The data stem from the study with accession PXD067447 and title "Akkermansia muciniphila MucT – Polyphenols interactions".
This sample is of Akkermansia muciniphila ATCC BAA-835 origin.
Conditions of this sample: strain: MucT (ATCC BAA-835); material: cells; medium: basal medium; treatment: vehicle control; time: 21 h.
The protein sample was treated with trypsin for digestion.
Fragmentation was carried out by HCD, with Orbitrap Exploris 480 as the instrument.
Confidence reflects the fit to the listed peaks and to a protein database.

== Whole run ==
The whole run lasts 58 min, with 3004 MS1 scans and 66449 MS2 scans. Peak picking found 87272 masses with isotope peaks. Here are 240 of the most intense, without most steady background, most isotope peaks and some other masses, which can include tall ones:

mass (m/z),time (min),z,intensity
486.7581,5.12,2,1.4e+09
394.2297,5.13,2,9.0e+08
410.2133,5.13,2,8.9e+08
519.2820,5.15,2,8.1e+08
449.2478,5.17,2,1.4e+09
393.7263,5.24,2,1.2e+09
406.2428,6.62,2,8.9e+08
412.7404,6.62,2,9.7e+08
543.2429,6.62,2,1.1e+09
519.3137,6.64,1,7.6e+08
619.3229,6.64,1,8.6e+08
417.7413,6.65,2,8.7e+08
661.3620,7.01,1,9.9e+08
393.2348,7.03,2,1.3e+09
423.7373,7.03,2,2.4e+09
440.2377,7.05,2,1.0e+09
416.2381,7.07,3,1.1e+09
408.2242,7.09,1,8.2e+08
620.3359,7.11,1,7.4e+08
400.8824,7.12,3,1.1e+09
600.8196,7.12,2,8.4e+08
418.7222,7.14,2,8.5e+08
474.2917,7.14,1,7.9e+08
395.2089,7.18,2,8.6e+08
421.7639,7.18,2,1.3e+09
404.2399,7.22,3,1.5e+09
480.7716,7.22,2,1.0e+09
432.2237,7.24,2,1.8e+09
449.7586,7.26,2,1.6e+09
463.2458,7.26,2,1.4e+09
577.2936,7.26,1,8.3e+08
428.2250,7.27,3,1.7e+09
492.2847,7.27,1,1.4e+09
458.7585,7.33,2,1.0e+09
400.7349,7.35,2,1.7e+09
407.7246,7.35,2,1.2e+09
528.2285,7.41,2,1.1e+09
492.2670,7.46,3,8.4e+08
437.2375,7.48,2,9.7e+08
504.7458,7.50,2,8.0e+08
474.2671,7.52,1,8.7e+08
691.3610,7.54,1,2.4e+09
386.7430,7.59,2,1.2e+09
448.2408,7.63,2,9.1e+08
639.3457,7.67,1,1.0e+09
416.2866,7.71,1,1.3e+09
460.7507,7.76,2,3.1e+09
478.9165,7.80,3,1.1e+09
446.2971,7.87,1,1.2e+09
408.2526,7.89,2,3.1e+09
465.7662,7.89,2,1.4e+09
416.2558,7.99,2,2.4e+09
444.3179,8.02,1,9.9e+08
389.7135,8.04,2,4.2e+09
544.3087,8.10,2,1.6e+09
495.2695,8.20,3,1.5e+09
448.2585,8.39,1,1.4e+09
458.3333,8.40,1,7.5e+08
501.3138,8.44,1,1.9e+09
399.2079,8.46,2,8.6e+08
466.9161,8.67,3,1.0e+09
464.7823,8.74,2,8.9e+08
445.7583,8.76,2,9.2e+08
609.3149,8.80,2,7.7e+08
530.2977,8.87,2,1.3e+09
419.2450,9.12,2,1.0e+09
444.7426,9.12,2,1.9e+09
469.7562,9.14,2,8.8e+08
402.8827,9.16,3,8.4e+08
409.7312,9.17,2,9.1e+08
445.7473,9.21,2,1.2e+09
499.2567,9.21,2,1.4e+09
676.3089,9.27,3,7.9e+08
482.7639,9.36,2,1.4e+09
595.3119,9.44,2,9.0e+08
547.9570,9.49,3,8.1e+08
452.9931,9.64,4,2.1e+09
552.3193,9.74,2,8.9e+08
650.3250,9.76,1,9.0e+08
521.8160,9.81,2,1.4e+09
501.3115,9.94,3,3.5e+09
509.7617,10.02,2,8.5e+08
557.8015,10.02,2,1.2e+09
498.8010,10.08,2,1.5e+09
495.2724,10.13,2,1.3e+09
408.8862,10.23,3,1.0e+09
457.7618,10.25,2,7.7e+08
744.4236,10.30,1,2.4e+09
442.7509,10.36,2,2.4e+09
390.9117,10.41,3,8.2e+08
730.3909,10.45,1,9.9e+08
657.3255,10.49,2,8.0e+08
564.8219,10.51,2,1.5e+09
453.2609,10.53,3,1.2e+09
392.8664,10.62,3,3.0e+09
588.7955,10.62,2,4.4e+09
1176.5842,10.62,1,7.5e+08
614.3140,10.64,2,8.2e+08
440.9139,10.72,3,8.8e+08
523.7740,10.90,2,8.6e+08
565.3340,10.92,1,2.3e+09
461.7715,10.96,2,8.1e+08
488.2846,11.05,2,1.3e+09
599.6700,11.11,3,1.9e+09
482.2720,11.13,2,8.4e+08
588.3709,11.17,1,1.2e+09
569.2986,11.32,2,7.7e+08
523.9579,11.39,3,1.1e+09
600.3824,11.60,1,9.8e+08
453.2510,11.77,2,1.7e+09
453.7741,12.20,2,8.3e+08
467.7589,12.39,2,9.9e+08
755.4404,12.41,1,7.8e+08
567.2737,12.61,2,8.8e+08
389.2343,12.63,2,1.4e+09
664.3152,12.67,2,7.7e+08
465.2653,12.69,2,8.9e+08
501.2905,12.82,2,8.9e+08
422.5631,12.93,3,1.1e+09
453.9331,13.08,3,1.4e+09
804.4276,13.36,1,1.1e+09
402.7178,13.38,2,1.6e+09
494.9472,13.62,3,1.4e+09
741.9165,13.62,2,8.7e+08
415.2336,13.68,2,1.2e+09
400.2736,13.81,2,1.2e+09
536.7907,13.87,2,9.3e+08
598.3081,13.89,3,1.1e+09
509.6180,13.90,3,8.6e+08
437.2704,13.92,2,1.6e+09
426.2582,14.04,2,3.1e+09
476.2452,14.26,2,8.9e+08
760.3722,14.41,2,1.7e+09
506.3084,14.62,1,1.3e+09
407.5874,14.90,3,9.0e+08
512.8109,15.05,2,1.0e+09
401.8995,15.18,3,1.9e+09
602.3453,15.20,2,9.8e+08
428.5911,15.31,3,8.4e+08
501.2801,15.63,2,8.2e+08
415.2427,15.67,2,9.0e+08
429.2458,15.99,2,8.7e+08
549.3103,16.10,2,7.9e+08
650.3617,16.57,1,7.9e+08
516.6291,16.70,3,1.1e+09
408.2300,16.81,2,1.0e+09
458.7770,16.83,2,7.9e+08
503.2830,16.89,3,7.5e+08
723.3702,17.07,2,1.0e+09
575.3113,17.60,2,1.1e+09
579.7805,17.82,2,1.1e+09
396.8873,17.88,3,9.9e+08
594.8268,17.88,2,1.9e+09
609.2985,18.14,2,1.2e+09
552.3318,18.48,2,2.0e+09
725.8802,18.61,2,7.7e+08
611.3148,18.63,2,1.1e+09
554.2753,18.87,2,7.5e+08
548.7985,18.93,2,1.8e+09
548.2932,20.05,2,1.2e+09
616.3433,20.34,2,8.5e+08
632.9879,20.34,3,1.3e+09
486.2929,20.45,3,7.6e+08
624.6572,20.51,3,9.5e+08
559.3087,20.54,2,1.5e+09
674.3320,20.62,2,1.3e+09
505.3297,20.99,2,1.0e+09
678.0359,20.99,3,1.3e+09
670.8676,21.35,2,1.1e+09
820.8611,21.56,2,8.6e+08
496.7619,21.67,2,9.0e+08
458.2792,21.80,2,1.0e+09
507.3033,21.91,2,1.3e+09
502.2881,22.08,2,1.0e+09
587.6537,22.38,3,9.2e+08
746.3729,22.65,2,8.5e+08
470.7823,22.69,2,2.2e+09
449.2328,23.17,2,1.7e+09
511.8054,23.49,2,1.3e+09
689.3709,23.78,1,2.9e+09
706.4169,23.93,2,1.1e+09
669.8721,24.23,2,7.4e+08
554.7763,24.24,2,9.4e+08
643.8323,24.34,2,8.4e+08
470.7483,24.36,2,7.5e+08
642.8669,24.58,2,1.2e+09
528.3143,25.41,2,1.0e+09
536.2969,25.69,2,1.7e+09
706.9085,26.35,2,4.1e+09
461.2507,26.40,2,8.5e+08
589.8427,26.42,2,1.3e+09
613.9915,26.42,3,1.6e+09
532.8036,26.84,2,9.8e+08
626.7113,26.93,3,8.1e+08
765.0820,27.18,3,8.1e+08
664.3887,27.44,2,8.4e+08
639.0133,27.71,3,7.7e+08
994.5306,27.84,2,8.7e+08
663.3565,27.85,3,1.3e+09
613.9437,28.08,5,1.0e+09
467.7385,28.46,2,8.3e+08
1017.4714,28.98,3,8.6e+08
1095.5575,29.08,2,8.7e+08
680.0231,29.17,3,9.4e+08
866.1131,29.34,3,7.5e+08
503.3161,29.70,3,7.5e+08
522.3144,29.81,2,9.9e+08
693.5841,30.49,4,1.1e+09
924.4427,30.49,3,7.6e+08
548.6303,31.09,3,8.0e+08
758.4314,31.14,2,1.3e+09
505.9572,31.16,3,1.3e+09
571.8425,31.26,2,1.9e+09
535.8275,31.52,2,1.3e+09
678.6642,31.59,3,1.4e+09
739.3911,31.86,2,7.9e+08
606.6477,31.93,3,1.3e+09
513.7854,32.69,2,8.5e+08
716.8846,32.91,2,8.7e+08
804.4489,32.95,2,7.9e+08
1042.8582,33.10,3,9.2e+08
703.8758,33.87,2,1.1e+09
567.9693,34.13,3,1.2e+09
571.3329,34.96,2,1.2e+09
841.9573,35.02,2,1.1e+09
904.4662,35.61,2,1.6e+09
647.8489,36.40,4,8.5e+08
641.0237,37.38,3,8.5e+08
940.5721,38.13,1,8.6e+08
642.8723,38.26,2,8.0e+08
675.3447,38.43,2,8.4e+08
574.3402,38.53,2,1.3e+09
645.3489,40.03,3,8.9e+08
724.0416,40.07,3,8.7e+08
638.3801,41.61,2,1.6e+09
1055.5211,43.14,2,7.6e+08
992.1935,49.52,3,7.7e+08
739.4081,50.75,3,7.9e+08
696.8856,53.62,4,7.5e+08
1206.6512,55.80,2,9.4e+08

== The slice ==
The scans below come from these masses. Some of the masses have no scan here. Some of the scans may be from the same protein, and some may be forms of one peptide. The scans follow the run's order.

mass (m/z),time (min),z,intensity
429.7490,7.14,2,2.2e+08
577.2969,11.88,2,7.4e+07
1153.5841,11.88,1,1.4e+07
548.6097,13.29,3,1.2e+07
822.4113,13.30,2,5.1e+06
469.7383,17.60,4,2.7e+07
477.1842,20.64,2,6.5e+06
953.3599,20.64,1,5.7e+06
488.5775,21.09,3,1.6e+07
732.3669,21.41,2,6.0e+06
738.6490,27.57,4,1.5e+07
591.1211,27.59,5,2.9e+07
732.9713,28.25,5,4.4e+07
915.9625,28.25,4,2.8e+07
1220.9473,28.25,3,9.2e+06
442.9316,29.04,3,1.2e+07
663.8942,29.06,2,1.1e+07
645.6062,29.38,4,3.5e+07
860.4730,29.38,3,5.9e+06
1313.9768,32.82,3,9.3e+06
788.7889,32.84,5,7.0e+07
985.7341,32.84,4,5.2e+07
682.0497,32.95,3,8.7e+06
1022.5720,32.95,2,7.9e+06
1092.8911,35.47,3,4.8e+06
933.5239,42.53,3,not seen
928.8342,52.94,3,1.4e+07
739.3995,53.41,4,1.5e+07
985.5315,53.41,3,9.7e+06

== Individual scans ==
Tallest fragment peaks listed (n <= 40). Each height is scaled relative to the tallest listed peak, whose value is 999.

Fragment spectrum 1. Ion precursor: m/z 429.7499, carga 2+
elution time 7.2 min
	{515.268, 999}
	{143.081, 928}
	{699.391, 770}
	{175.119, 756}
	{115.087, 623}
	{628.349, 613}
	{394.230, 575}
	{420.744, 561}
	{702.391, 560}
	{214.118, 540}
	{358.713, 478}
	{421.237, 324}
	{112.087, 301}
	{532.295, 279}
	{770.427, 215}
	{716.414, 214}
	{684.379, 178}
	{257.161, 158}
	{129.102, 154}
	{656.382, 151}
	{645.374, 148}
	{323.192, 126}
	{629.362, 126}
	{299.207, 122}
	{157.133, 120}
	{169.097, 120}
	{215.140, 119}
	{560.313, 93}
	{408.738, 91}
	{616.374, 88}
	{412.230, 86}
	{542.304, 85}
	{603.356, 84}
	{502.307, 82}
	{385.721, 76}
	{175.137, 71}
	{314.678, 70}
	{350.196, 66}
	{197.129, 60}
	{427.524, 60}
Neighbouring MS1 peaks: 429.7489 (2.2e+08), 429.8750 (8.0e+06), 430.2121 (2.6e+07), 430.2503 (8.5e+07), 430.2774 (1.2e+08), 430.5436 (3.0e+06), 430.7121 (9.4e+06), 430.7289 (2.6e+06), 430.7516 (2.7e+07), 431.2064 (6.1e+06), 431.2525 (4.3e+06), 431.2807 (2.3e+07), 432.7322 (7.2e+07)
Leading candidate: AAALSNRR, 0.99
Source protein: Sulfatase (Amuc_0451, B2UNH7)
Ions assigned:
| m/z | ion |
|---|---|
| 112.087 | imm. R-NH3 |
| 115.087 | a2 |
| 143.081 | b2 |
| 175.119 | y1 |
| 214.118 | b3 |
| 314.678 | y5-NH3++ |
| 323.192 | y5++ |
| 350.196 | y6-NH3++ |
| 358.713 | y6++ |
| 394.230 | y7++ |
| 420.744 | parent-H2O++ |
| 421.237 | parent-NH3++ |
| 515.268 | y4-NH3 |
| 532.295 | y4 |
| 628.349 | y5-NH3 |
| 645.374 | y5 |
| 656.382 | a7 |
| 684.379 | b7 |
| 699.391 | y6-NH3 |
| 716.414 | y6 |
| 770.427 | y7-NH3 |

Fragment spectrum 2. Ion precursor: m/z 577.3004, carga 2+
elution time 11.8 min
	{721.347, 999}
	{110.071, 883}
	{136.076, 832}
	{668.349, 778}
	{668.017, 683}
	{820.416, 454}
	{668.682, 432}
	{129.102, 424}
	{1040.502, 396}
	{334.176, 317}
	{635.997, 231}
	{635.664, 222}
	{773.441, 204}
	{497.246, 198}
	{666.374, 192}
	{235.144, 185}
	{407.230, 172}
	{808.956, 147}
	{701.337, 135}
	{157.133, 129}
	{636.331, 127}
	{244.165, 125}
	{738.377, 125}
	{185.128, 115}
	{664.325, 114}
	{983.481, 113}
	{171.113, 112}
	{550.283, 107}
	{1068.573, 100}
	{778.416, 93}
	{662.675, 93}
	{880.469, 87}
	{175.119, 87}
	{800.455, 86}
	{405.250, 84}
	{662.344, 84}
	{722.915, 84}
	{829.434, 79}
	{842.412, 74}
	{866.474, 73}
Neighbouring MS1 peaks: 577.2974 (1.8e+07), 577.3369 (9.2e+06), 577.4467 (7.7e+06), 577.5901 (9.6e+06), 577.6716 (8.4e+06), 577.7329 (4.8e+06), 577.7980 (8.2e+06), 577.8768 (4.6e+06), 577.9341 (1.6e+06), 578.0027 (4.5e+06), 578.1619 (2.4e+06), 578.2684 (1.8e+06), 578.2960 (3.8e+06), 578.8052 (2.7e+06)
Leading candidate: IGYVGNSGTASK, 0.90
Source protein: Sulfatase (Amuc_0451, B2UNH7)
Ions assigned:
| m/z | ion |
|---|---|
| 129.102 | y1-H2O |
| 136.076 | imm. Y |
| 171.113 | b2 |
| 334.176 | b3 |
| 550.283 | y6 |
| 664.325 | y7 |
| 721.347 | y8 |
| 820.416 | y9 |
| 983.481 | y10 |
| 1040.502 | y11 |

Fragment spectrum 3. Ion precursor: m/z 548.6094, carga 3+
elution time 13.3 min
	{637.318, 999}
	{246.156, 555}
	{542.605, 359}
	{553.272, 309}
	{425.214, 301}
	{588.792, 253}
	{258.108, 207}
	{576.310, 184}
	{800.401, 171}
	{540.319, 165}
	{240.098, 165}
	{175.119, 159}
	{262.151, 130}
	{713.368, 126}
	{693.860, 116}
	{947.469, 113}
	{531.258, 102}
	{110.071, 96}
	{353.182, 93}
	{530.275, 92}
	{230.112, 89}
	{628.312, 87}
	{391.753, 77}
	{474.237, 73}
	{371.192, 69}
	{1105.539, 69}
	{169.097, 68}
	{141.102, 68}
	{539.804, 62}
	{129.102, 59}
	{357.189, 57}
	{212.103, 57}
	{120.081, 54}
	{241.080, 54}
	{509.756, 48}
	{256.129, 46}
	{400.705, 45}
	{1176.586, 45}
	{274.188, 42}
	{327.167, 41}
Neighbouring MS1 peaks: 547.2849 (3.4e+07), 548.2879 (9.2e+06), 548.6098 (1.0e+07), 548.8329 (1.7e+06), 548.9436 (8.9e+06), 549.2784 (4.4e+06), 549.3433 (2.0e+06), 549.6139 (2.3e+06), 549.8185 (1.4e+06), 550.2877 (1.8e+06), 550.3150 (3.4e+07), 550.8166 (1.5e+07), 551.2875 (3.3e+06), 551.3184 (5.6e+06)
Leading candidate: QEIPASAFSHGKESR, 0.99
Source protein: Sulfatase (Amuc_0451, B2UNH7)
Ions assigned:
| m/z | ion |
|---|---|
| 110.071 | imm. H |
| 120.081 | imm. F |
| 141.102 | internal PA-CO |
| 169.097 | internal PA |
| 175.119 | y1 |
| 230.112 | a2 |
| 240.098 | b2-H2O |
| 241.080 | b2-NH3 |
| 256.129 | internal PAS |
| 258.108 | b2 |
| 262.151 | y2 |
| 327.167 | internal PASA |
| 353.182 | b3-H2O |
| 357.189 | y6++ |
| 371.192 | b3 |
| 400.705 | y7++ |
| 425.214 | y12+++ |
| 474.237 | y8++ |
| 509.756 | y9++ |
| 542.605 | parent-H2O+++ |
| 553.272 | y10++ |
| 576.310 | y5 |
| 588.792 | y11++ |
| 628.312 | y12-H2O++ |
| 637.318 | y12++ |
| 693.860 | y13++ |
| 713.368 | y6 |
| 800.401 | y7 |
| 947.469 | y8 |
| 1105.539 | y10 |
| 1176.586 | y11 |

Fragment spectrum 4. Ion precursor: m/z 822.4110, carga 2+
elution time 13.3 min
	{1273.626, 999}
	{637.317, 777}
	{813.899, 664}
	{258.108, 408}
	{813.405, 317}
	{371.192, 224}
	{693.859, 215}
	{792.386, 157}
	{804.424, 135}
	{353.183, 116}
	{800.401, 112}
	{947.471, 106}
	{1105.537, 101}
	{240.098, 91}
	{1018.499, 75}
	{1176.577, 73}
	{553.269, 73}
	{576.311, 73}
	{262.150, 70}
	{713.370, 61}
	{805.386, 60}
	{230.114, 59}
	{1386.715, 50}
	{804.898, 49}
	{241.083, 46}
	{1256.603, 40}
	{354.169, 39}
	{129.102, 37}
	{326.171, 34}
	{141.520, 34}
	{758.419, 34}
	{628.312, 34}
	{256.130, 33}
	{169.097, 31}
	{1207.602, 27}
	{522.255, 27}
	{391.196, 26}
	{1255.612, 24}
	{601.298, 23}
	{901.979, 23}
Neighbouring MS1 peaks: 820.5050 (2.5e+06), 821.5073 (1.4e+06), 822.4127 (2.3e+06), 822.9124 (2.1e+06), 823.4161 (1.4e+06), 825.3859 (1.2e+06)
The same neutral mass as scan 3, at another charge and at about the same time. The peaks in common include scan 3's y6, y7, y8, y10, y10++, y11, y12++ and y13++.
Leading candidate: QEIPASAFSHGKESR, 0.99
Source protein: Sulfatase (Amuc_0451, B2UNH7)
Ions assigned:
| m/z | ion |
|---|---|
| 169.097 | internal PA |
| 230.114 | a2 |
| 240.098 | b2-H2O |
| 241.083 | b2-NH3 |
| 256.130 | internal PAS |
| 258.108 | b2 |
| 262.150 | y2 |
| 353.183 | b3-H2O |
| 354.169 | b3-NH3 |
| 371.192 | b3 |
| 391.196 | y3 |
| 522.255 | b5-NH3 |
| 553.269 | y10++ |
| 576.311 | y5 |
| 628.312 | y12-H2O++ |
| 637.317 | y12++ |
| 693.859 | y13++ |
| 713.370 | y6 |
| 800.401 | y7 |
| 813.405 | parent-H2O++ |
| 813.899 | parent-NH3++ |
| 947.471 | y8 |
| 1018.499 | y9 |
| 1105.537 | y10 |
| 1176.577 | y11 |
| 1255.612 | y12-H2O |
| 1256.603 | y12-NH3 |
| 1273.626 | y12 |
| 1386.715 | y13 |

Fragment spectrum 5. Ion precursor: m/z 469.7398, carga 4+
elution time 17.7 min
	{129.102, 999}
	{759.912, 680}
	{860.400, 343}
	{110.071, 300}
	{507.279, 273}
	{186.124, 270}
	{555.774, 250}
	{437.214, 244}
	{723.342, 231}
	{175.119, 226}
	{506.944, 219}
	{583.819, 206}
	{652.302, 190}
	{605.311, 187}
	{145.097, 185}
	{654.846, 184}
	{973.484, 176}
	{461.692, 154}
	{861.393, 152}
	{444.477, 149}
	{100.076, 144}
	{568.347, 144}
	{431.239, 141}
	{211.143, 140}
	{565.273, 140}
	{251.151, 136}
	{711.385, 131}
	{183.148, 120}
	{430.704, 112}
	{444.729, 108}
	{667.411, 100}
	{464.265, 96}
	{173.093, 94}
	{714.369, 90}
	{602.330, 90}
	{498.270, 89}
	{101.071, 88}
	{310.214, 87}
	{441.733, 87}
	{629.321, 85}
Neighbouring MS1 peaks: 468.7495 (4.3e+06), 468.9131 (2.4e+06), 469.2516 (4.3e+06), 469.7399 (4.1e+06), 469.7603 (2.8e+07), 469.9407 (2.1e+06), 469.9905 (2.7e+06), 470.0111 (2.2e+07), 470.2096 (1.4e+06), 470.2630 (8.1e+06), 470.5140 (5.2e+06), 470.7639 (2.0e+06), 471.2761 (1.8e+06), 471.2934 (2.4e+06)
Leading candidate: TPEYKDFLGEHKGAQR, 0.90
Source protein: Sulfatase (Amuc_0451, B2UNH7)
Ions assigned:
| m/z | ion |
|---|---|
| 101.071 | imm. Q |
| 110.071 | imm. H |
| 175.119 | y1 |
| 431.239 | y4 |
| 441.733 | y8++ |
| 444.477 | y15++++ |
| 444.729 | y15++++ isotope |
| 498.270 | y9++ |
| 629.321 | y11++ |
| 723.342 | b12++ |
Probably mixed in: ATGKPLVVHLHASQFDR [z=4] - b2 173.093, y3 437.214, y4 565.273, b6 568.347, y5 652.302, b7 667.411, y7 860.400, y8 973.484

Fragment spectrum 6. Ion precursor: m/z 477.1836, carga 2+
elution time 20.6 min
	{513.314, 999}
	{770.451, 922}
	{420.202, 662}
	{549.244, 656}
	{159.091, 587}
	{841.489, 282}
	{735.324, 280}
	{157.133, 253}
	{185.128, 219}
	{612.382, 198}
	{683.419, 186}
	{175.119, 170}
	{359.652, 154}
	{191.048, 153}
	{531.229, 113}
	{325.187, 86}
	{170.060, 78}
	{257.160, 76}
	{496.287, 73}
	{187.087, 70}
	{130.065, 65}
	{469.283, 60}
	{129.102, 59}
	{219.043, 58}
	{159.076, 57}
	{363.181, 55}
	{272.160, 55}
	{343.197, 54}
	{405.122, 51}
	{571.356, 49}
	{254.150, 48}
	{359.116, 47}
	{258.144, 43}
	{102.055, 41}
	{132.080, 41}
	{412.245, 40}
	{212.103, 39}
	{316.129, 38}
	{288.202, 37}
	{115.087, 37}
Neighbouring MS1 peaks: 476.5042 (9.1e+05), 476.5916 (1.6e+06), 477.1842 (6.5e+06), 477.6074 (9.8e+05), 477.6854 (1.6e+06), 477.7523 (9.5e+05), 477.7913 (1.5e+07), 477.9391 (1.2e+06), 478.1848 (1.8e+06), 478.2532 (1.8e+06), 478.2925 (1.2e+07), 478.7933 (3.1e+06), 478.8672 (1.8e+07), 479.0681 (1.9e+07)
Leading candidate: DCWEGGMR, 0.99
Source protein: Sulfatase (Amuc_0451, B2UNH7)
Ions assigned:
| m/z | ion |
|---|---|
| 102.055 | imm. E |
| 159.091 | imm. W |
| 175.119 | y1 |
| 191.048 | a2 |
| 219.043 | b2 |
| 316.129 | internal WE |
| 359.652 | y6-NH3++ |
| 363.181 | y3 |
| 405.122 | b3 |
| 420.202 | y4 |
| 531.229 | y5-H2O |
| 549.244 | y5 |
| 735.324 | y6 |
Probably mixed in: LASAVPQLR [z=2] - b2 185.128, b3 272.160, y2 288.202, b4 343.197, y4 513.314, y5 612.382, y6 683.419, y7 770.451, y8 841.489

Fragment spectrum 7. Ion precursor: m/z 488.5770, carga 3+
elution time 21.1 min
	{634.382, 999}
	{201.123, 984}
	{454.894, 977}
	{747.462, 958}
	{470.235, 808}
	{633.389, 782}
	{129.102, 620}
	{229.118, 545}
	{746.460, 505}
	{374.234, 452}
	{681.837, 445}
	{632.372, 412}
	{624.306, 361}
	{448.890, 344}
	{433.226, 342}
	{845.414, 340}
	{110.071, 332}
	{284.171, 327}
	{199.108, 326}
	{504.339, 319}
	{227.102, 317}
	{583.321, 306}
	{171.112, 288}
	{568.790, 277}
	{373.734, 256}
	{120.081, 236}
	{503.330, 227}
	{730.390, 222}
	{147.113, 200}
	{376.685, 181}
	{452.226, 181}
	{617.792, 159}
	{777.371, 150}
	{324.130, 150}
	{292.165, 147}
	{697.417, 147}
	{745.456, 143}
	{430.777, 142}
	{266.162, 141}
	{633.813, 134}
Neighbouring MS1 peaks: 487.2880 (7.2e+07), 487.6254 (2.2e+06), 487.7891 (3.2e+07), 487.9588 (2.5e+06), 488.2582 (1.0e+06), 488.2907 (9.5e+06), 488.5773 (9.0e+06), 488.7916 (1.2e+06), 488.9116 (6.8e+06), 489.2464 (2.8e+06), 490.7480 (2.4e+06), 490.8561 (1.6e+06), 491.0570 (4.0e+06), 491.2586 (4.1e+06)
Leading candidate: TPEYKDFLGEHK, 0.99
Source protein: Sulfatase (Amuc_0451, B2UNH7)
Ions assigned:
| m/z | ion |
|---|---|
| 110.071 | imm. H |
| 120.081 | imm. F |
| 129.102 | y1-H2O |
| 147.113 | y1 |
| 171.112 | a2 |
| 199.108 | b2 |
| 266.162 | y2-H2O |
| 284.171 | y2 |
| 292.165 | y5++ |
| 324.130 | internal GEH |
| 452.226 | y4-H2O |
| 454.894 | y11+++ |
| 470.235 | y4 |
| 568.790 | y9++ |
| 583.321 | y5 |
| 624.306 | y10-H2O++ |
| 681.837 | y11++ |
| 730.390 | y6 |
| 845.414 | y7 |

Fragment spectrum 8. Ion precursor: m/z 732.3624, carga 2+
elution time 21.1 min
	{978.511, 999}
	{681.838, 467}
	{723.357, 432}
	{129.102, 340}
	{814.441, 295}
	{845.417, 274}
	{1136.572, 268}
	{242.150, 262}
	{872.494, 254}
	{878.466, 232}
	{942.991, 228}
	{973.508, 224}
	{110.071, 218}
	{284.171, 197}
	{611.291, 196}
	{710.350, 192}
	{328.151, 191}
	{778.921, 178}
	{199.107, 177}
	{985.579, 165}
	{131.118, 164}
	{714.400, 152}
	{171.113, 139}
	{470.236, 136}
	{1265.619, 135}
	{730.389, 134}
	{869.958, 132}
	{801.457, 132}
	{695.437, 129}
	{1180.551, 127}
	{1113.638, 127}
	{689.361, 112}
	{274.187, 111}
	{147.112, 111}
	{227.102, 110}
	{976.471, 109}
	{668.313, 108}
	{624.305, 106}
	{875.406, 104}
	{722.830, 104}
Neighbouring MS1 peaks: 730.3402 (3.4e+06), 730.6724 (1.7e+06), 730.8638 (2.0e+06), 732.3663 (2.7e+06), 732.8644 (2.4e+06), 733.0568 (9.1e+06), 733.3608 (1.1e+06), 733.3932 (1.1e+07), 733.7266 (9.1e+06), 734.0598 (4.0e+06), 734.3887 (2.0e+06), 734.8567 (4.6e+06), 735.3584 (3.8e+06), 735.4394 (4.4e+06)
Same neutral mass as scan 7, in a different charge state and at about the same time. The peaks in common include scan 7's b2, y1, y2, y4, y6, y7 and y11++.
Leading candidate: TPEYKDFLGEHK, 0.99
Source protein: Sulfatase (Amuc_0451, B2UNH7)
Ions assigned:
| m/z | ion |
|---|---|
| 110.071 | imm. H |
| 129.102 | y1-H2O |
| 147.112 | y1 |
| 171.113 | a2 |
| 199.107 | b2 |
| 227.102 | internal PE |
| 284.171 | y2 |
| 328.151 | b3 |
| 470.236 | y4 |
| 624.305 | y10-H2O++ |
| 681.838 | y11++ |
| 723.357 | parent-H2O++ |
| 730.389 | y6 |
| 845.417 | y7 |
| 973.508 | y8 |
| 976.471 | b8-H2O |
| 1136.572 | y9 |
| 1180.551 | b10 |
| 1265.619 | y10 |
Probably mixed in: LQAEQAEADKQIAQAKAEVR [z=3] - b2 242.150, y2 274.187, y7 801.457, y8 872.494, y9 985.579, y10 1113.638

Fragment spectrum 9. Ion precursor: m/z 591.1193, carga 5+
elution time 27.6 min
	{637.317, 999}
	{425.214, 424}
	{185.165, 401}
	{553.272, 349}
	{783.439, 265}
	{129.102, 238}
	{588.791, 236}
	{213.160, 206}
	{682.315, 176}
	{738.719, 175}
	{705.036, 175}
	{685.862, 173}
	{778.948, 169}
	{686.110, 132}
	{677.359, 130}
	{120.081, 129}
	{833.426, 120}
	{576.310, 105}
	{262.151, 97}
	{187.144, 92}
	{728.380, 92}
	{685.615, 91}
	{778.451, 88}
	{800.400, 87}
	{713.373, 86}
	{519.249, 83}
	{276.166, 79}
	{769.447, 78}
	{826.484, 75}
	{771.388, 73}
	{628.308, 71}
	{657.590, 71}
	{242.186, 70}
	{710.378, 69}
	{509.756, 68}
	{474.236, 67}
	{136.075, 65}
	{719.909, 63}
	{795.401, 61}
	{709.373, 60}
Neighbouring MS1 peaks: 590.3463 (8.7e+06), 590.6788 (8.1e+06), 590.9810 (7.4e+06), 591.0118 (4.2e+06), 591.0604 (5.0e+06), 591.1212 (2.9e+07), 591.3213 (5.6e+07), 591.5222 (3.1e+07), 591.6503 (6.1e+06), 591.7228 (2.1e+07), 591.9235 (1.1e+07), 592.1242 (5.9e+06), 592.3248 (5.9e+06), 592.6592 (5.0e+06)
Relative to scan 4, the neutral mass is about 1307.75 Da heavier. Shared peaks include scan 4's y2, y5, y6, y7, y10++ and y12++.
Leading candidate: LVLKWEGPGLSKQEIPASAFSHGKESR, 0.99
Source protein: Sulfatase (Amuc_0451, B2UNH7)
Ions assigned:
| m/z | ion |
|---|---|
| 120.081 | imm. F |
| 185.165 | a2 |
| 213.160 | b2 |
| 242.186 | internal LK |
| 262.151 | y2 |
| 425.214 | y12+++ |
| 474.236 | y8++ |
| 509.756 | y9++ |
| 553.272 | y10++ |
| 576.310 | y5 |
| 588.791 | y11++ |
| 628.308 | y12-H2O++ |
| 637.317 | y12++ |
| 709.373 | y20+++ |
| 713.373 | y6 |
| 728.380 | y21+++ |
| 771.388 | y22+++ |
| 783.439 | b14++ |
| 800.400 | y7 |
| 826.484 | b7 |
| 833.426 | y23+++ |

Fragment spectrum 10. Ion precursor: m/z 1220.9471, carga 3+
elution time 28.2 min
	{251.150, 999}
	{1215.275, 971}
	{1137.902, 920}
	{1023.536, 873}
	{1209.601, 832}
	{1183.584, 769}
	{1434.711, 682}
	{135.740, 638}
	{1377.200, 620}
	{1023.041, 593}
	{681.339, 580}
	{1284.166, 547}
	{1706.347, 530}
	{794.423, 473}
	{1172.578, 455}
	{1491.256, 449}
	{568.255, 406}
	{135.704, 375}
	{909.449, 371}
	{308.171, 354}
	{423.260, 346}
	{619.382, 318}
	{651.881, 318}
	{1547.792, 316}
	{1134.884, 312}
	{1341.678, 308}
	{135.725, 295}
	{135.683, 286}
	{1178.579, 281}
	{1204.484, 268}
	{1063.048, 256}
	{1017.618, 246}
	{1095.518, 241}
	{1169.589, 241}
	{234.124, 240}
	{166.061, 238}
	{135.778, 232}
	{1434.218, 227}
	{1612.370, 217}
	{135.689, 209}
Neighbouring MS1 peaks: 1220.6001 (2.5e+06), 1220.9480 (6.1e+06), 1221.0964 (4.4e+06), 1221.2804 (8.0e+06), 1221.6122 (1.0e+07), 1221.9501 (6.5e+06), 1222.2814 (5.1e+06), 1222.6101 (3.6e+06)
Leading candidate: LHGMELIDADKTYEPGAEVSSDLGDRKNPVYLK, 0.90
Source protein: Sulfatase (Amuc_0451, B2UNH7)
Ions assigned:
| m/z | ion |
|---|---|
| 251.150 | b2 |
| 308.171 | b3 |
| 423.260 | y3 |
| 568.255 | b5 |
| 619.382 | y5 |
| 651.881 | y11++ |
| 681.339 | b6 |
| 794.423 | b7 |
| 909.449 | b8 |
| 1017.618 | y8 |
| 1023.041 | y19++ |
| 1023.536 | y19++ isotope |
| 1095.518 | b10 |
| 1215.275 | parent-NH3+++ |
| 1434.218 | y26++ |
| 1434.711 | y26++ isotope |

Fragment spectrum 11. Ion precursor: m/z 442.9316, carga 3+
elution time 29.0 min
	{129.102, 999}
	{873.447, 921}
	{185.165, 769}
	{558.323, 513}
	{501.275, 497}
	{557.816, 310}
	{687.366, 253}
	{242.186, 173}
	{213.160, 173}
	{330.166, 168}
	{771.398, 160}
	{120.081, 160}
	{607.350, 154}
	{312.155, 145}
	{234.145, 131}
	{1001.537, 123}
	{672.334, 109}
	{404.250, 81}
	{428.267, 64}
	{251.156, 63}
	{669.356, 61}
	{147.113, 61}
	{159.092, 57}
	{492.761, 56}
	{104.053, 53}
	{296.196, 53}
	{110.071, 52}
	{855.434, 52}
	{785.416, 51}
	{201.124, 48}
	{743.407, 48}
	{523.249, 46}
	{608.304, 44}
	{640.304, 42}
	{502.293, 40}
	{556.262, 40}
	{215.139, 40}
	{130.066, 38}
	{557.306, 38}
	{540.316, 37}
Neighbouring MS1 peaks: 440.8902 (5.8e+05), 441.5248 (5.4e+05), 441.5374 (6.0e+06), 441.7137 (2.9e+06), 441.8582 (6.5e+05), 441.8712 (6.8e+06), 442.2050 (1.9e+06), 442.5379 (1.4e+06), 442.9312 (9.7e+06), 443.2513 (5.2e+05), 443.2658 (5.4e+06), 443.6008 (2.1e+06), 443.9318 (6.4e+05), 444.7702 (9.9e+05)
Leading candidate: LVLKWEGPGLSK, 0.99
Source protein: Sulfatase (Amuc_0451, B2UNH7)
Ions assigned:
| m/z | ion |
|---|---|
| 129.102 | y1-H2O |
| 147.113 | y1 |
| 159.092 | imm. W |
| 185.165 | a2 |
| 201.124 | internal LS |
| 213.160 | b2 |
| 234.145 | y2 |
| 242.186 | internal LK |
| 251.156 | y5++ |
| 404.250 | y4 |
| 428.267 | internal LKW |
| 492.761 | y9-NH3++ |
| 501.275 | y9++ |
| 540.316 | y6-H2O |
| 557.306 | internal LKWE |
| 557.816 | y10++ |
| 558.323 | y6 |
| 607.350 | y11++ |
| 669.356 | y7-H2O |
| 687.366 | y7 |
| 855.434 | y8-H2O |
| 873.447 | y8 |
| 1001.537 | y9 |

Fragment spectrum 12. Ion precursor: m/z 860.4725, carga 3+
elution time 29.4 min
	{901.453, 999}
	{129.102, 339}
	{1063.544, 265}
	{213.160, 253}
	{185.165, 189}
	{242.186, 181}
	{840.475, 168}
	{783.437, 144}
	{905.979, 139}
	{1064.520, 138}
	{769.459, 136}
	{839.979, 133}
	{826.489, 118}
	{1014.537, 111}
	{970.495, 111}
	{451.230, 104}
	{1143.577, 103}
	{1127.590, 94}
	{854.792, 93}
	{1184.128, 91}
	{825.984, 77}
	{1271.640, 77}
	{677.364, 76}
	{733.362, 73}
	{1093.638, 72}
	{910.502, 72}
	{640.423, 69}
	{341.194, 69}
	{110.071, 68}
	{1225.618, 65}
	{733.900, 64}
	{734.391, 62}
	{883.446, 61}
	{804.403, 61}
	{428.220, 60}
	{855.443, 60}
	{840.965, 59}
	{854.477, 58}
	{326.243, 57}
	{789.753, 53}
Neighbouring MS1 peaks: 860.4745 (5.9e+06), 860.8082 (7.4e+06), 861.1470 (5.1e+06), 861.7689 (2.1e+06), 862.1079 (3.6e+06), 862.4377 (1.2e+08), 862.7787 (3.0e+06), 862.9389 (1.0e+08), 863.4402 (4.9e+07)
Against scan 9, this peptide measures about 372.16 Da lighter. The peaks in common include that scan's b2, b7 and b14++. Shifted by that mass, divided by the ion's charge: scan 9's y12++ to 451.230 (y9++ here).
Leading candidate: LVLKWEGPGLSKQEIPASAFSHGK, 0.99
Source protein: Sulfatase (Amuc_0451, B2UNH7)
Ions assigned:
| m/z | ion |
|---|---|
| 110.071 | imm. H |
| 129.102 | y1-H2O |
| 185.165 | a2 |
| 213.160 | b2 |
| 242.186 | internal LK |
| 326.243 | b3 |
| 341.194 | y3 |
| 428.220 | y4 |
| 451.230 | y9++ |
| 640.423 | b5 |
| 733.362 | y7 |
| 769.459 | b6 |
| 783.437 | b14++ |
| 789.753 | y22+++ |
| 804.403 | y8 |
| 826.489 | b7 |
| 839.979 | b15++ |
| 840.475 | b15++ isotope |
| 854.477 | parent-H2O+++ |
| 854.792 | parent-NH3+++ |
| 883.446 | y9-H2O |
| 901.453 | y9 |
| 905.979 | y18++ |
| 970.495 | y19++ |
| 1014.537 | y10 |
| 1063.544 | y20++ |
| 1093.638 | b10 |
| 1127.590 | y21++ |
| 1143.577 | y11 |
| 1184.128 | y22++ |
| 1271.640 | y12 |

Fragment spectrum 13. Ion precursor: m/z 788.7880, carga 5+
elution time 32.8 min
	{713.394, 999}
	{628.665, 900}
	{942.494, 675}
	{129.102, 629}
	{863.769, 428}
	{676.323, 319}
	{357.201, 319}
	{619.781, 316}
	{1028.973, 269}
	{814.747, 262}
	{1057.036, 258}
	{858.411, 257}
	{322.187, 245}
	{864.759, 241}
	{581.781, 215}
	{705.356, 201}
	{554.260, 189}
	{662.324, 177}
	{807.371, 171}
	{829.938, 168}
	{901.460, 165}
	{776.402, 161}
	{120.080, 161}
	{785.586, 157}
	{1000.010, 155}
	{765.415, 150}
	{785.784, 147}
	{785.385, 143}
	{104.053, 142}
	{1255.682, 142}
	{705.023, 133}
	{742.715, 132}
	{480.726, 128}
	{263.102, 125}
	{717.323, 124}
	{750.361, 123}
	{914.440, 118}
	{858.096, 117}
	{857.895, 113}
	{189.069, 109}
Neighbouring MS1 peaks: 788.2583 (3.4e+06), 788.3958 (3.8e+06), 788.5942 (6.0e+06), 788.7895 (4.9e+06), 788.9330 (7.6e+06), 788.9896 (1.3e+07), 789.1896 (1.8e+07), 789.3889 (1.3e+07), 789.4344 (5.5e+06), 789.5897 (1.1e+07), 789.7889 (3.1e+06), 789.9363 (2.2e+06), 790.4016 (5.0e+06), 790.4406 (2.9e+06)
Leading candidate: MGVKDADKDFMIFDTLNDPQESKDLASSKPELQAR, 0.90
Source protein: Sulfatase (Amuc_0451, B2UNH7)
Ions assigned:
| m/z | ion |
|---|---|
| 104.053 | imm. M |
| 120.080 | imm. F |
| 189.069 | b2 |
| 263.102 | internal DF |
| 357.201 | y6++ |
| 480.726 | b9++ |
| 554.260 | b10++ |
| 619.781 | b11++ |
| 628.665 | y17+++ |
| 676.323 | b12++ |
| 705.023 | y19+++ |
| 705.356 | y19+++ isotope |
| 713.394 | y6 |
| 717.323 | b7 |
| 742.715 | y20+++ |
| 765.415 | y14++ |
| 776.402 | y21+++ |
| 785.385 | parent-NH3^5 |
| 785.586 | parent-NH3^5 isotope |
| 785.784 | parent-NH3^5 2nd isotope |
| 807.371 | b14++ |
| 814.747 | y22+++ |
| 829.938 | y15++ |
| 857.895 | b15++ |
| 863.769 | y23+++ |
| 901.460 | y24+++ |
| 914.440 | b16++ |
| 942.494 | y17++ |
| 1000.010 | y18++ |
| 1028.973 | b18++ |
| 1057.036 | y19++ |

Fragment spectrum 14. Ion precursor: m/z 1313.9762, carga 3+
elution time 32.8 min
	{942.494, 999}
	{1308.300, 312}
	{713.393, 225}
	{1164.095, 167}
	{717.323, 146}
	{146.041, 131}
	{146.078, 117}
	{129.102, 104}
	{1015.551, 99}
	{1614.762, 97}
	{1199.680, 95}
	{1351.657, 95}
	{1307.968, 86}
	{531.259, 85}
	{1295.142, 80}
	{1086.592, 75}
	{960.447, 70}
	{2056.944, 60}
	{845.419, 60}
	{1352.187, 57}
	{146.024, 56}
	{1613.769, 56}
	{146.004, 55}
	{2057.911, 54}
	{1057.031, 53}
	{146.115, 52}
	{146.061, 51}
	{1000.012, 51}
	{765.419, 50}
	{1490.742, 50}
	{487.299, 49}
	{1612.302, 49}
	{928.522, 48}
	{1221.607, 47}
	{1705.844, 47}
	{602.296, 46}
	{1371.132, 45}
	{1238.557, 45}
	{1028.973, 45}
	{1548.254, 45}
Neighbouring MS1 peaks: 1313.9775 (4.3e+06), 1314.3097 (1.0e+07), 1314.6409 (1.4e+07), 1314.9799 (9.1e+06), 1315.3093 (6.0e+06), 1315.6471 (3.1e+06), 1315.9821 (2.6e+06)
The same neutral mass as scan 13, in a different charge state and at about the same time. Recurring here: that scan's b7, b18++, y6, y14++, y17++, y18++ and y19++.
Leading candidate: MGVKDADKDFMIFDTLNDPQESKDLASSKPELQAR, 0.99
Source protein: Sulfatase (Amuc_0451, B2UNH7)
Ions assigned:
| m/z | ion |
|---|---|
| 487.299 | y4 |
| 531.259 | b5 |
| 602.296 | b6 |
| 713.393 | y6 |
| 717.323 | b7 |
| 765.419 | y14++ |
| 845.419 | b8 |
| 928.522 | y8 |
| 942.494 | y17++ |
| 960.447 | b9 |
| 1000.012 | y18++ |
| 1015.551 | y9 |
| 1028.973 | b18++ |
| 1057.031 | y19++ |
| 1086.592 | y10 |
| 1164.095 | y21++ |
| 1199.680 | y11 |
| 1221.607 | y22++ |
| 1238.557 | b11 |
| 1295.142 | y23++ |
| 1307.968 | parent-H2O+++ |
| 1308.300 | parent-NH3+++ |
| 1371.132 | b24++ |
| 1490.742 | y26++ |
| 1548.254 | y27++ |
| 1612.302 | y28++ |
| 2056.944 | b18 |

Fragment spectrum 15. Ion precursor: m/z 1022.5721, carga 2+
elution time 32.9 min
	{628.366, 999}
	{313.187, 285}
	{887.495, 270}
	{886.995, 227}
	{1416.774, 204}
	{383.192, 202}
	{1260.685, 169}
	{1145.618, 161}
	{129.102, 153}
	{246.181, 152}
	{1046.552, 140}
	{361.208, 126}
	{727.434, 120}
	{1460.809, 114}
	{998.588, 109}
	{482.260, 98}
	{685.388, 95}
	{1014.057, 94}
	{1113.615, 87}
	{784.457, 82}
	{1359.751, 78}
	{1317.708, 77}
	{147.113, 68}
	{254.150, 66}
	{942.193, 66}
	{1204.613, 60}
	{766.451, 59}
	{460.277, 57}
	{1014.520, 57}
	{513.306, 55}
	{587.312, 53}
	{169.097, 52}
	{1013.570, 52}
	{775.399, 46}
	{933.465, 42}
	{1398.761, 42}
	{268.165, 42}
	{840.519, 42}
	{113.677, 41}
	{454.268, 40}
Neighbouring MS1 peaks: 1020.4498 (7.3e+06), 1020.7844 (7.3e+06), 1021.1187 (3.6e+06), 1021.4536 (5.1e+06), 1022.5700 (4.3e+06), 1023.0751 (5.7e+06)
Leading candidate: ASLPSKTVFDSALVPAVDVK, 0.99
Source protein: Sulfatase (Amuc_0451, B2UNH7)
Ions assigned:
| m/z | ion |
|---|---|
| 129.102 | y1-H2O |
| 147.113 | y1 |
| 169.097 | internal PA |
| 246.181 | y2 |
| 254.150 | b3-H2O |
| 268.165 | internal VPA |
| 313.187 | internal PSK |
| 361.208 | y3 |
| 383.192 | internal PAVD |
| 460.277 | y4 |
| 482.260 | internal PAVDV |
| 513.306 | y5-H2O |
| 628.366 | y6 |
| 685.388 | b7 |
| 727.434 | y7 |
| 766.451 | b8-H2O |
| 784.457 | b8 |
| 840.519 | y8 |
| 886.995 | y17++ |
| 887.495 | y17++ isotope |
| 998.588 | y10 |
| 1013.570 | parent-H2O++ |
| 1014.057 | parent-NH3++ |
| 1046.552 | b10 |
| 1113.615 | y11 |
| 1204.613 | b12 |
| 1260.685 | y12 |
| 1317.708 | b13 |
| 1359.751 | y13 |
| 1398.761 | b14-H2O |
| 1416.774 | b14 |
| 1460.809 | y14 |

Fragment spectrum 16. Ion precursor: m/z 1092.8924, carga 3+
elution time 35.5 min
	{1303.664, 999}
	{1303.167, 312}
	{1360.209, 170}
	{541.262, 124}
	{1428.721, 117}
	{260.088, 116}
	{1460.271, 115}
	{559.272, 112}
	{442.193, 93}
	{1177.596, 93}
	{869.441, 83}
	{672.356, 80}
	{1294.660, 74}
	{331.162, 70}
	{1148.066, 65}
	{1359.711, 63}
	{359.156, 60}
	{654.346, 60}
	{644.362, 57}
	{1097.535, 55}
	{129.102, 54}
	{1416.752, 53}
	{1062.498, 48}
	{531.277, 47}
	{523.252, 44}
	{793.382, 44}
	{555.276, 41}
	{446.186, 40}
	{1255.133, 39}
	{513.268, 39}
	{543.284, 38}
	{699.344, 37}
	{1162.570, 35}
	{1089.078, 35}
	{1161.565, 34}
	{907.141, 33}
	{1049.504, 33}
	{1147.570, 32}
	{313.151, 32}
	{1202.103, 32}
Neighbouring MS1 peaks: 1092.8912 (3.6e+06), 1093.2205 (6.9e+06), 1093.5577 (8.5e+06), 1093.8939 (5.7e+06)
Leading candidate: SDGVSLLPTLTGHADQQKPGIVYAEYNFAGK, 0.90
Source protein: Sulfatase (Amuc_0451, B2UNH7)
Ions assigned:
| m/z | ion |
|---|---|
| 129.102 | y1-H2O |
| 260.088 | b3 |
| 331.162 | a4 |
| 359.156 | b4 |
| 446.186 | b5 |
| 531.277 | a6 |
| 541.262 | b6-H2O |
| 559.272 | b6 |
| 644.362 | a7 |
| 654.346 | b7-H2O |
| 672.356 | b7 |
| 699.344 | y6 |
| 1062.498 | y9 |
| 1147.570 | y21++ |
| 1148.066 | y21++ isotope |
| 1161.565 | y10 |
| 1162.570 | y10 isotope |
| 1294.660 | y24-NH3++ |
| 1303.167 | y24++ |
| 1359.711 | y25++ |
| 1360.209 | y25++ isotope |
| 1428.721 | y13 |

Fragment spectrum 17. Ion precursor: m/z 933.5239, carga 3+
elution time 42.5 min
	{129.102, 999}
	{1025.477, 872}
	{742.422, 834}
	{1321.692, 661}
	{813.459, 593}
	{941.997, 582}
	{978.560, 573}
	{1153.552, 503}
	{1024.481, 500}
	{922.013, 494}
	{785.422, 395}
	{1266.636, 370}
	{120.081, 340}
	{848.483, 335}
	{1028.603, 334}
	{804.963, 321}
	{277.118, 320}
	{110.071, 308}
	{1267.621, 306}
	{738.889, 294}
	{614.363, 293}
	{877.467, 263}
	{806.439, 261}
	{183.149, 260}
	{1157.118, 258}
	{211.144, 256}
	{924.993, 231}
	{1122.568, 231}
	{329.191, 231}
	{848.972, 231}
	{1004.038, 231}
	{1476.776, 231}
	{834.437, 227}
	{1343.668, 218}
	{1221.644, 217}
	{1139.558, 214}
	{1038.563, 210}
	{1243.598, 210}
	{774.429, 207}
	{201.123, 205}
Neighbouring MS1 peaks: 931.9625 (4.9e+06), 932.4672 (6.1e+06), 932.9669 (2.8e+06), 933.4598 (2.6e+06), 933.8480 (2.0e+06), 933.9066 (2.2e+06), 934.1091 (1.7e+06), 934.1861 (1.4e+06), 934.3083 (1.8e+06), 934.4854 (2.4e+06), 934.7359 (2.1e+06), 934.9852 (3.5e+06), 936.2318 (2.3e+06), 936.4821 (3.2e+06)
Leading candidate: no confident match

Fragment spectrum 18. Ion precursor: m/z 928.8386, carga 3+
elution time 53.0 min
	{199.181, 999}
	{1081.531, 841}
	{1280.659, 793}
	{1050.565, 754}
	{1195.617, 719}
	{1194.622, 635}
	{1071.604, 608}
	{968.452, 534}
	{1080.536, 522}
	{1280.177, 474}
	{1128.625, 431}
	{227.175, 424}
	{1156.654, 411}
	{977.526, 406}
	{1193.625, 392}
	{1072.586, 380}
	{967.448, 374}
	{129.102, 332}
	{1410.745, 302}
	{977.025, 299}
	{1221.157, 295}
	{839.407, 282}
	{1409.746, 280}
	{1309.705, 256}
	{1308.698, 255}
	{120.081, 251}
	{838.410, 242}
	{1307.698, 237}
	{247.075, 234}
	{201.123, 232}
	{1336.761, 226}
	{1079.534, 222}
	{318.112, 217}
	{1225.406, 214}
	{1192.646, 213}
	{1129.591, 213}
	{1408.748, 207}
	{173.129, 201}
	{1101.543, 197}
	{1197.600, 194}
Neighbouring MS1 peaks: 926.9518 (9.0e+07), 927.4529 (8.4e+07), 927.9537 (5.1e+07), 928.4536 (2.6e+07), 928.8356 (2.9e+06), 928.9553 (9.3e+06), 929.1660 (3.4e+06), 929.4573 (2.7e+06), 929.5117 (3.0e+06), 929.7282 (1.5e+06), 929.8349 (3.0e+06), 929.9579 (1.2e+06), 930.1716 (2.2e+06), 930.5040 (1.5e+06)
Leading candidate: no peptide assigned

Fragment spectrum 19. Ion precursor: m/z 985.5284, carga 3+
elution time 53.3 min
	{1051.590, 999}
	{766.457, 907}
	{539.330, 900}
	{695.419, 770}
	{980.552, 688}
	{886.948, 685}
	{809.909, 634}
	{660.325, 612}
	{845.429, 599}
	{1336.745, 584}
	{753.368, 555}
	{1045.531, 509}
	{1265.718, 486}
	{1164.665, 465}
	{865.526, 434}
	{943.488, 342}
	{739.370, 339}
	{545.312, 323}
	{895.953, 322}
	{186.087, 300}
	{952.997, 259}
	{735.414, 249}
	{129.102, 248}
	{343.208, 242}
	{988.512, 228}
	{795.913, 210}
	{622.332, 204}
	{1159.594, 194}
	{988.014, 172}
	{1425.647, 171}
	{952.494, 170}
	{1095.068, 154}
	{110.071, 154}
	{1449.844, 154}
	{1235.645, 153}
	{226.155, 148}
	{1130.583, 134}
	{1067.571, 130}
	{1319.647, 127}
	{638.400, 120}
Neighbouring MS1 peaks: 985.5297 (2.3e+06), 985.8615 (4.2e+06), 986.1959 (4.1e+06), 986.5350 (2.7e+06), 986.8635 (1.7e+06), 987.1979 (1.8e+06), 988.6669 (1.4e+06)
Leading candidate: GQVSLHLGQFHDWLATLADVAGVPVPAR, 0.99
Source protein: Sulfatase (Amuc_0451, B2UNH7)
Ions assigned:
| m/z | ion |
|---|---|
| 110.071 | imm. H |
| 186.087 | b2 |
| 343.208 | y3 |
| 539.330 | y5 |
| 622.332 | b6 |
| 638.400 | y6 |
| 660.325 | b12++ |
| 695.419 | y7 |
| 735.414 | b7 |
| 753.368 | b13++ |
| 766.457 | y8 |
| 809.909 | b14++ |
| 845.429 | b15++ |
| 865.526 | y9 |
| 886.948 | b16-H2O++ |
| 895.953 | b16++ |
| 943.488 | b17-H2O++ |
| 952.494 | b17++ |
| 952.997 | b17++ isotope |
| 980.552 | y10 |
| 988.014 | b18++ |
| 988.512 | b18++ isotope |
| 1045.531 | b19++ |
| 1051.590 | y11 |
| 1067.571 | b10 |
| 1095.068 | b20++ |
| 1130.583 | b21++ |
| 1164.665 | y12 |
| 1235.645 | y23++ |
| 1265.718 | y13 |
| 1319.647 | b12 |
| 1449.844 | y15 |

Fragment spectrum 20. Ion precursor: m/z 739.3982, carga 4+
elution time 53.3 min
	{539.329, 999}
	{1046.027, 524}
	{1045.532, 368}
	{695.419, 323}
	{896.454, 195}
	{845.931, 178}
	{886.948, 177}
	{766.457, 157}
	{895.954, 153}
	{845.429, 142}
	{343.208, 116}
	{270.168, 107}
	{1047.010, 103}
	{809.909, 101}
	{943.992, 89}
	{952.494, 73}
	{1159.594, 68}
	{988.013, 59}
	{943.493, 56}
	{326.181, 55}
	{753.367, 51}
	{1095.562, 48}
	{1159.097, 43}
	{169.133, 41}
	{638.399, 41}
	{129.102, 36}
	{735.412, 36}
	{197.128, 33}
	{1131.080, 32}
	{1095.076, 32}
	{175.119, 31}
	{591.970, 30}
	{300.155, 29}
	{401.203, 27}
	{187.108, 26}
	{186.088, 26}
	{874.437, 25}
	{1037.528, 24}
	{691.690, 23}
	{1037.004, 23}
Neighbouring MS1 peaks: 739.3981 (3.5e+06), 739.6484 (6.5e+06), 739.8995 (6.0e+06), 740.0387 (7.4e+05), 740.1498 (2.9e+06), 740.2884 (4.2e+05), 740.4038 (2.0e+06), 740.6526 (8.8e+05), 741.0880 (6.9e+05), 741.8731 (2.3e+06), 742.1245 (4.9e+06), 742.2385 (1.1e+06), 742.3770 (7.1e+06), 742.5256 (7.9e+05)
The same neutral mass as scan 19, in a different charge state and at about the same time. Shared peaks include scan 19's b17++, b18++, b19++, y3, y5, y6, y7 and y8.
Leading candidate: GQVSLHLGQFHDWLATLADVAGVPVPAR, 0.99
Source protein: Sulfatase (Amuc_0451, B2UNH7)
Ions assigned:
| m/z | ion |
|---|---|
| 169.133 | internal VP-CO |
| 175.119 | y1 |
| 186.088 | b2 |
| 187.108 | internal VS |
| 197.128 | internal VP |
| 270.168 | y5++ |
| 300.155 | internal LAD |
| 326.181 | y3-NH3 |
| 343.208 | y3 |
| 401.203 | internal TLAD |
| 539.329 | y5 |
| 638.399 | y6 |
| 695.419 | y7 |
| 735.412 | b7 |
| 753.367 | b13++ |
| 766.457 | y8 |
| 809.909 | b14++ |
| 845.429 | b15++ |
| 845.931 | b15++ isotope |
| 886.948 | b16-H2O++ |
| 895.954 | b16++ |
| 896.454 | b16++ isotope |
| 943.493 | b17-H2O++ |
| 943.992 | b17-H2O++ isotope |
| 952.494 | b17++ |
| 988.013 | b18++ |
| 1037.004 | b19-NH3++ |
| 1045.532 | b19++ |
| 1046.027 | b19++ isotope |
| 1159.097 | b22++ |
| 1159.594 | b22++ isotope |

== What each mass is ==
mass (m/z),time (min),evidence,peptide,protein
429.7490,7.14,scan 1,AAALSNRR,Sulfatase (B2UNH7)
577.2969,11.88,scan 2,IGYVGNSGTASK,Sulfatase (B2UNH7)
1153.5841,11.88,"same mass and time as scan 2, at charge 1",IGYVGNSGTASK,Sulfatase (B2UNH7)
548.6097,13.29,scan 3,QEIPASAFSHGKESR,Sulfatase (B2UNH7)
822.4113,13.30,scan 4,QEIPASAFSHGKESR,Sulfatase (B2UNH7)
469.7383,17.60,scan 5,TPEYKDFLGEHKGAQR,Sulfatase (B2UNH7)
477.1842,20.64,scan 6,DCWEGGMR,Sulfatase (B2UNH7)
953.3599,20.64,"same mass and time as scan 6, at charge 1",DCWEGGMR,Sulfatase (B2UNH7)
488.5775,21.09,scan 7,TPEYKDFLGEHK,Sulfatase (B2UNH7)
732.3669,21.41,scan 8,TPEYKDFLGEHK,Sulfatase (B2UNH7)
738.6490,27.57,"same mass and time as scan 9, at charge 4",LVLKWEGPGLSKQEIPASAFSHGKESR,Sulfatase (B2UNH7)
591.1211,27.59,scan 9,LVLKWEGPGLSKQEIPASAFSHGKESR,Sulfatase (B2UNH7)
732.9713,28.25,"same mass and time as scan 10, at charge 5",LHGMELIDADKTYEPGAEVSSDLGDRKNPVYLK,Sulfatase (B2UNH7)
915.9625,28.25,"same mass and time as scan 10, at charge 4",LHGMELIDADKTYEPGAEVSSDLGDRKNPVYLK,Sulfatase (B2UNH7)
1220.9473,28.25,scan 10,LHGMELIDADKTYEPGAEVSSDLGDRKNPVYLK,Sulfatase (B2UNH7)
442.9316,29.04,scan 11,LVLKWEGPGLSK,Sulfatase (B2UNH7)
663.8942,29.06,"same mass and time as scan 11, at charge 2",LVLKWEGPGLSK,Sulfatase (B2UNH7)
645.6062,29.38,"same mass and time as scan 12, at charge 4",LVLKWEGPGLSKQEIPASAFSHGK,Sulfatase (B2UNH7)
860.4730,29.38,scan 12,LVLKWEGPGLSKQEIPASAFSHGK,Sulfatase (B2UNH7)
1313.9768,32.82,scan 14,MGVKDADKDFMIFDTLNDPQESKDLASSKPELQAR,Sulfatase (B2UNH7)
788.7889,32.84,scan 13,MGVKDADKDFMIFDTLNDPQESKDLASSKPELQAR,Sulfatase (B2UNH7)
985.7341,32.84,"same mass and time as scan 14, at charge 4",MGVKDADKDFMIFDTLNDPQESKDLASSKPELQAR,Sulfatase (B2UNH7)
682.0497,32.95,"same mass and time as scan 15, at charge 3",ASLPSKTVFDSALVPAVDVK,Sulfatase (B2UNH7)
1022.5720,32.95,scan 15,ASLPSKTVFDSALVPAVDVK,Sulfatase (B2UNH7)
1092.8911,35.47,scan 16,SDGVSLLPTLTGHADQQKPGIVYAEYNFAGK,Sulfatase (B2UNH7)
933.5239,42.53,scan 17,no label,-
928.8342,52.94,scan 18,no label,-
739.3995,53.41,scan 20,GQVSLHLGQFHDWLATLADVAGVPVPAR,Sulfatase (B2UNH7)
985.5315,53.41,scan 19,GQVSLHLGQFHDWLATLADVAGVPVPAR,Sulfatase (B2UNH7)

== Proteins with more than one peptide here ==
- Scans 1, 2, 3, 4, 5, 6, 7, 8, 9, 10, 11, 12, 13, 14, 15, 16, 19 and 20: 14 peptides of Sulfatase (Amuc_0451, B2UNH7). These scans cover residues 384-391, 405-479, 495-529, 532-559, 641-673 and 681-719 of its 719 residues.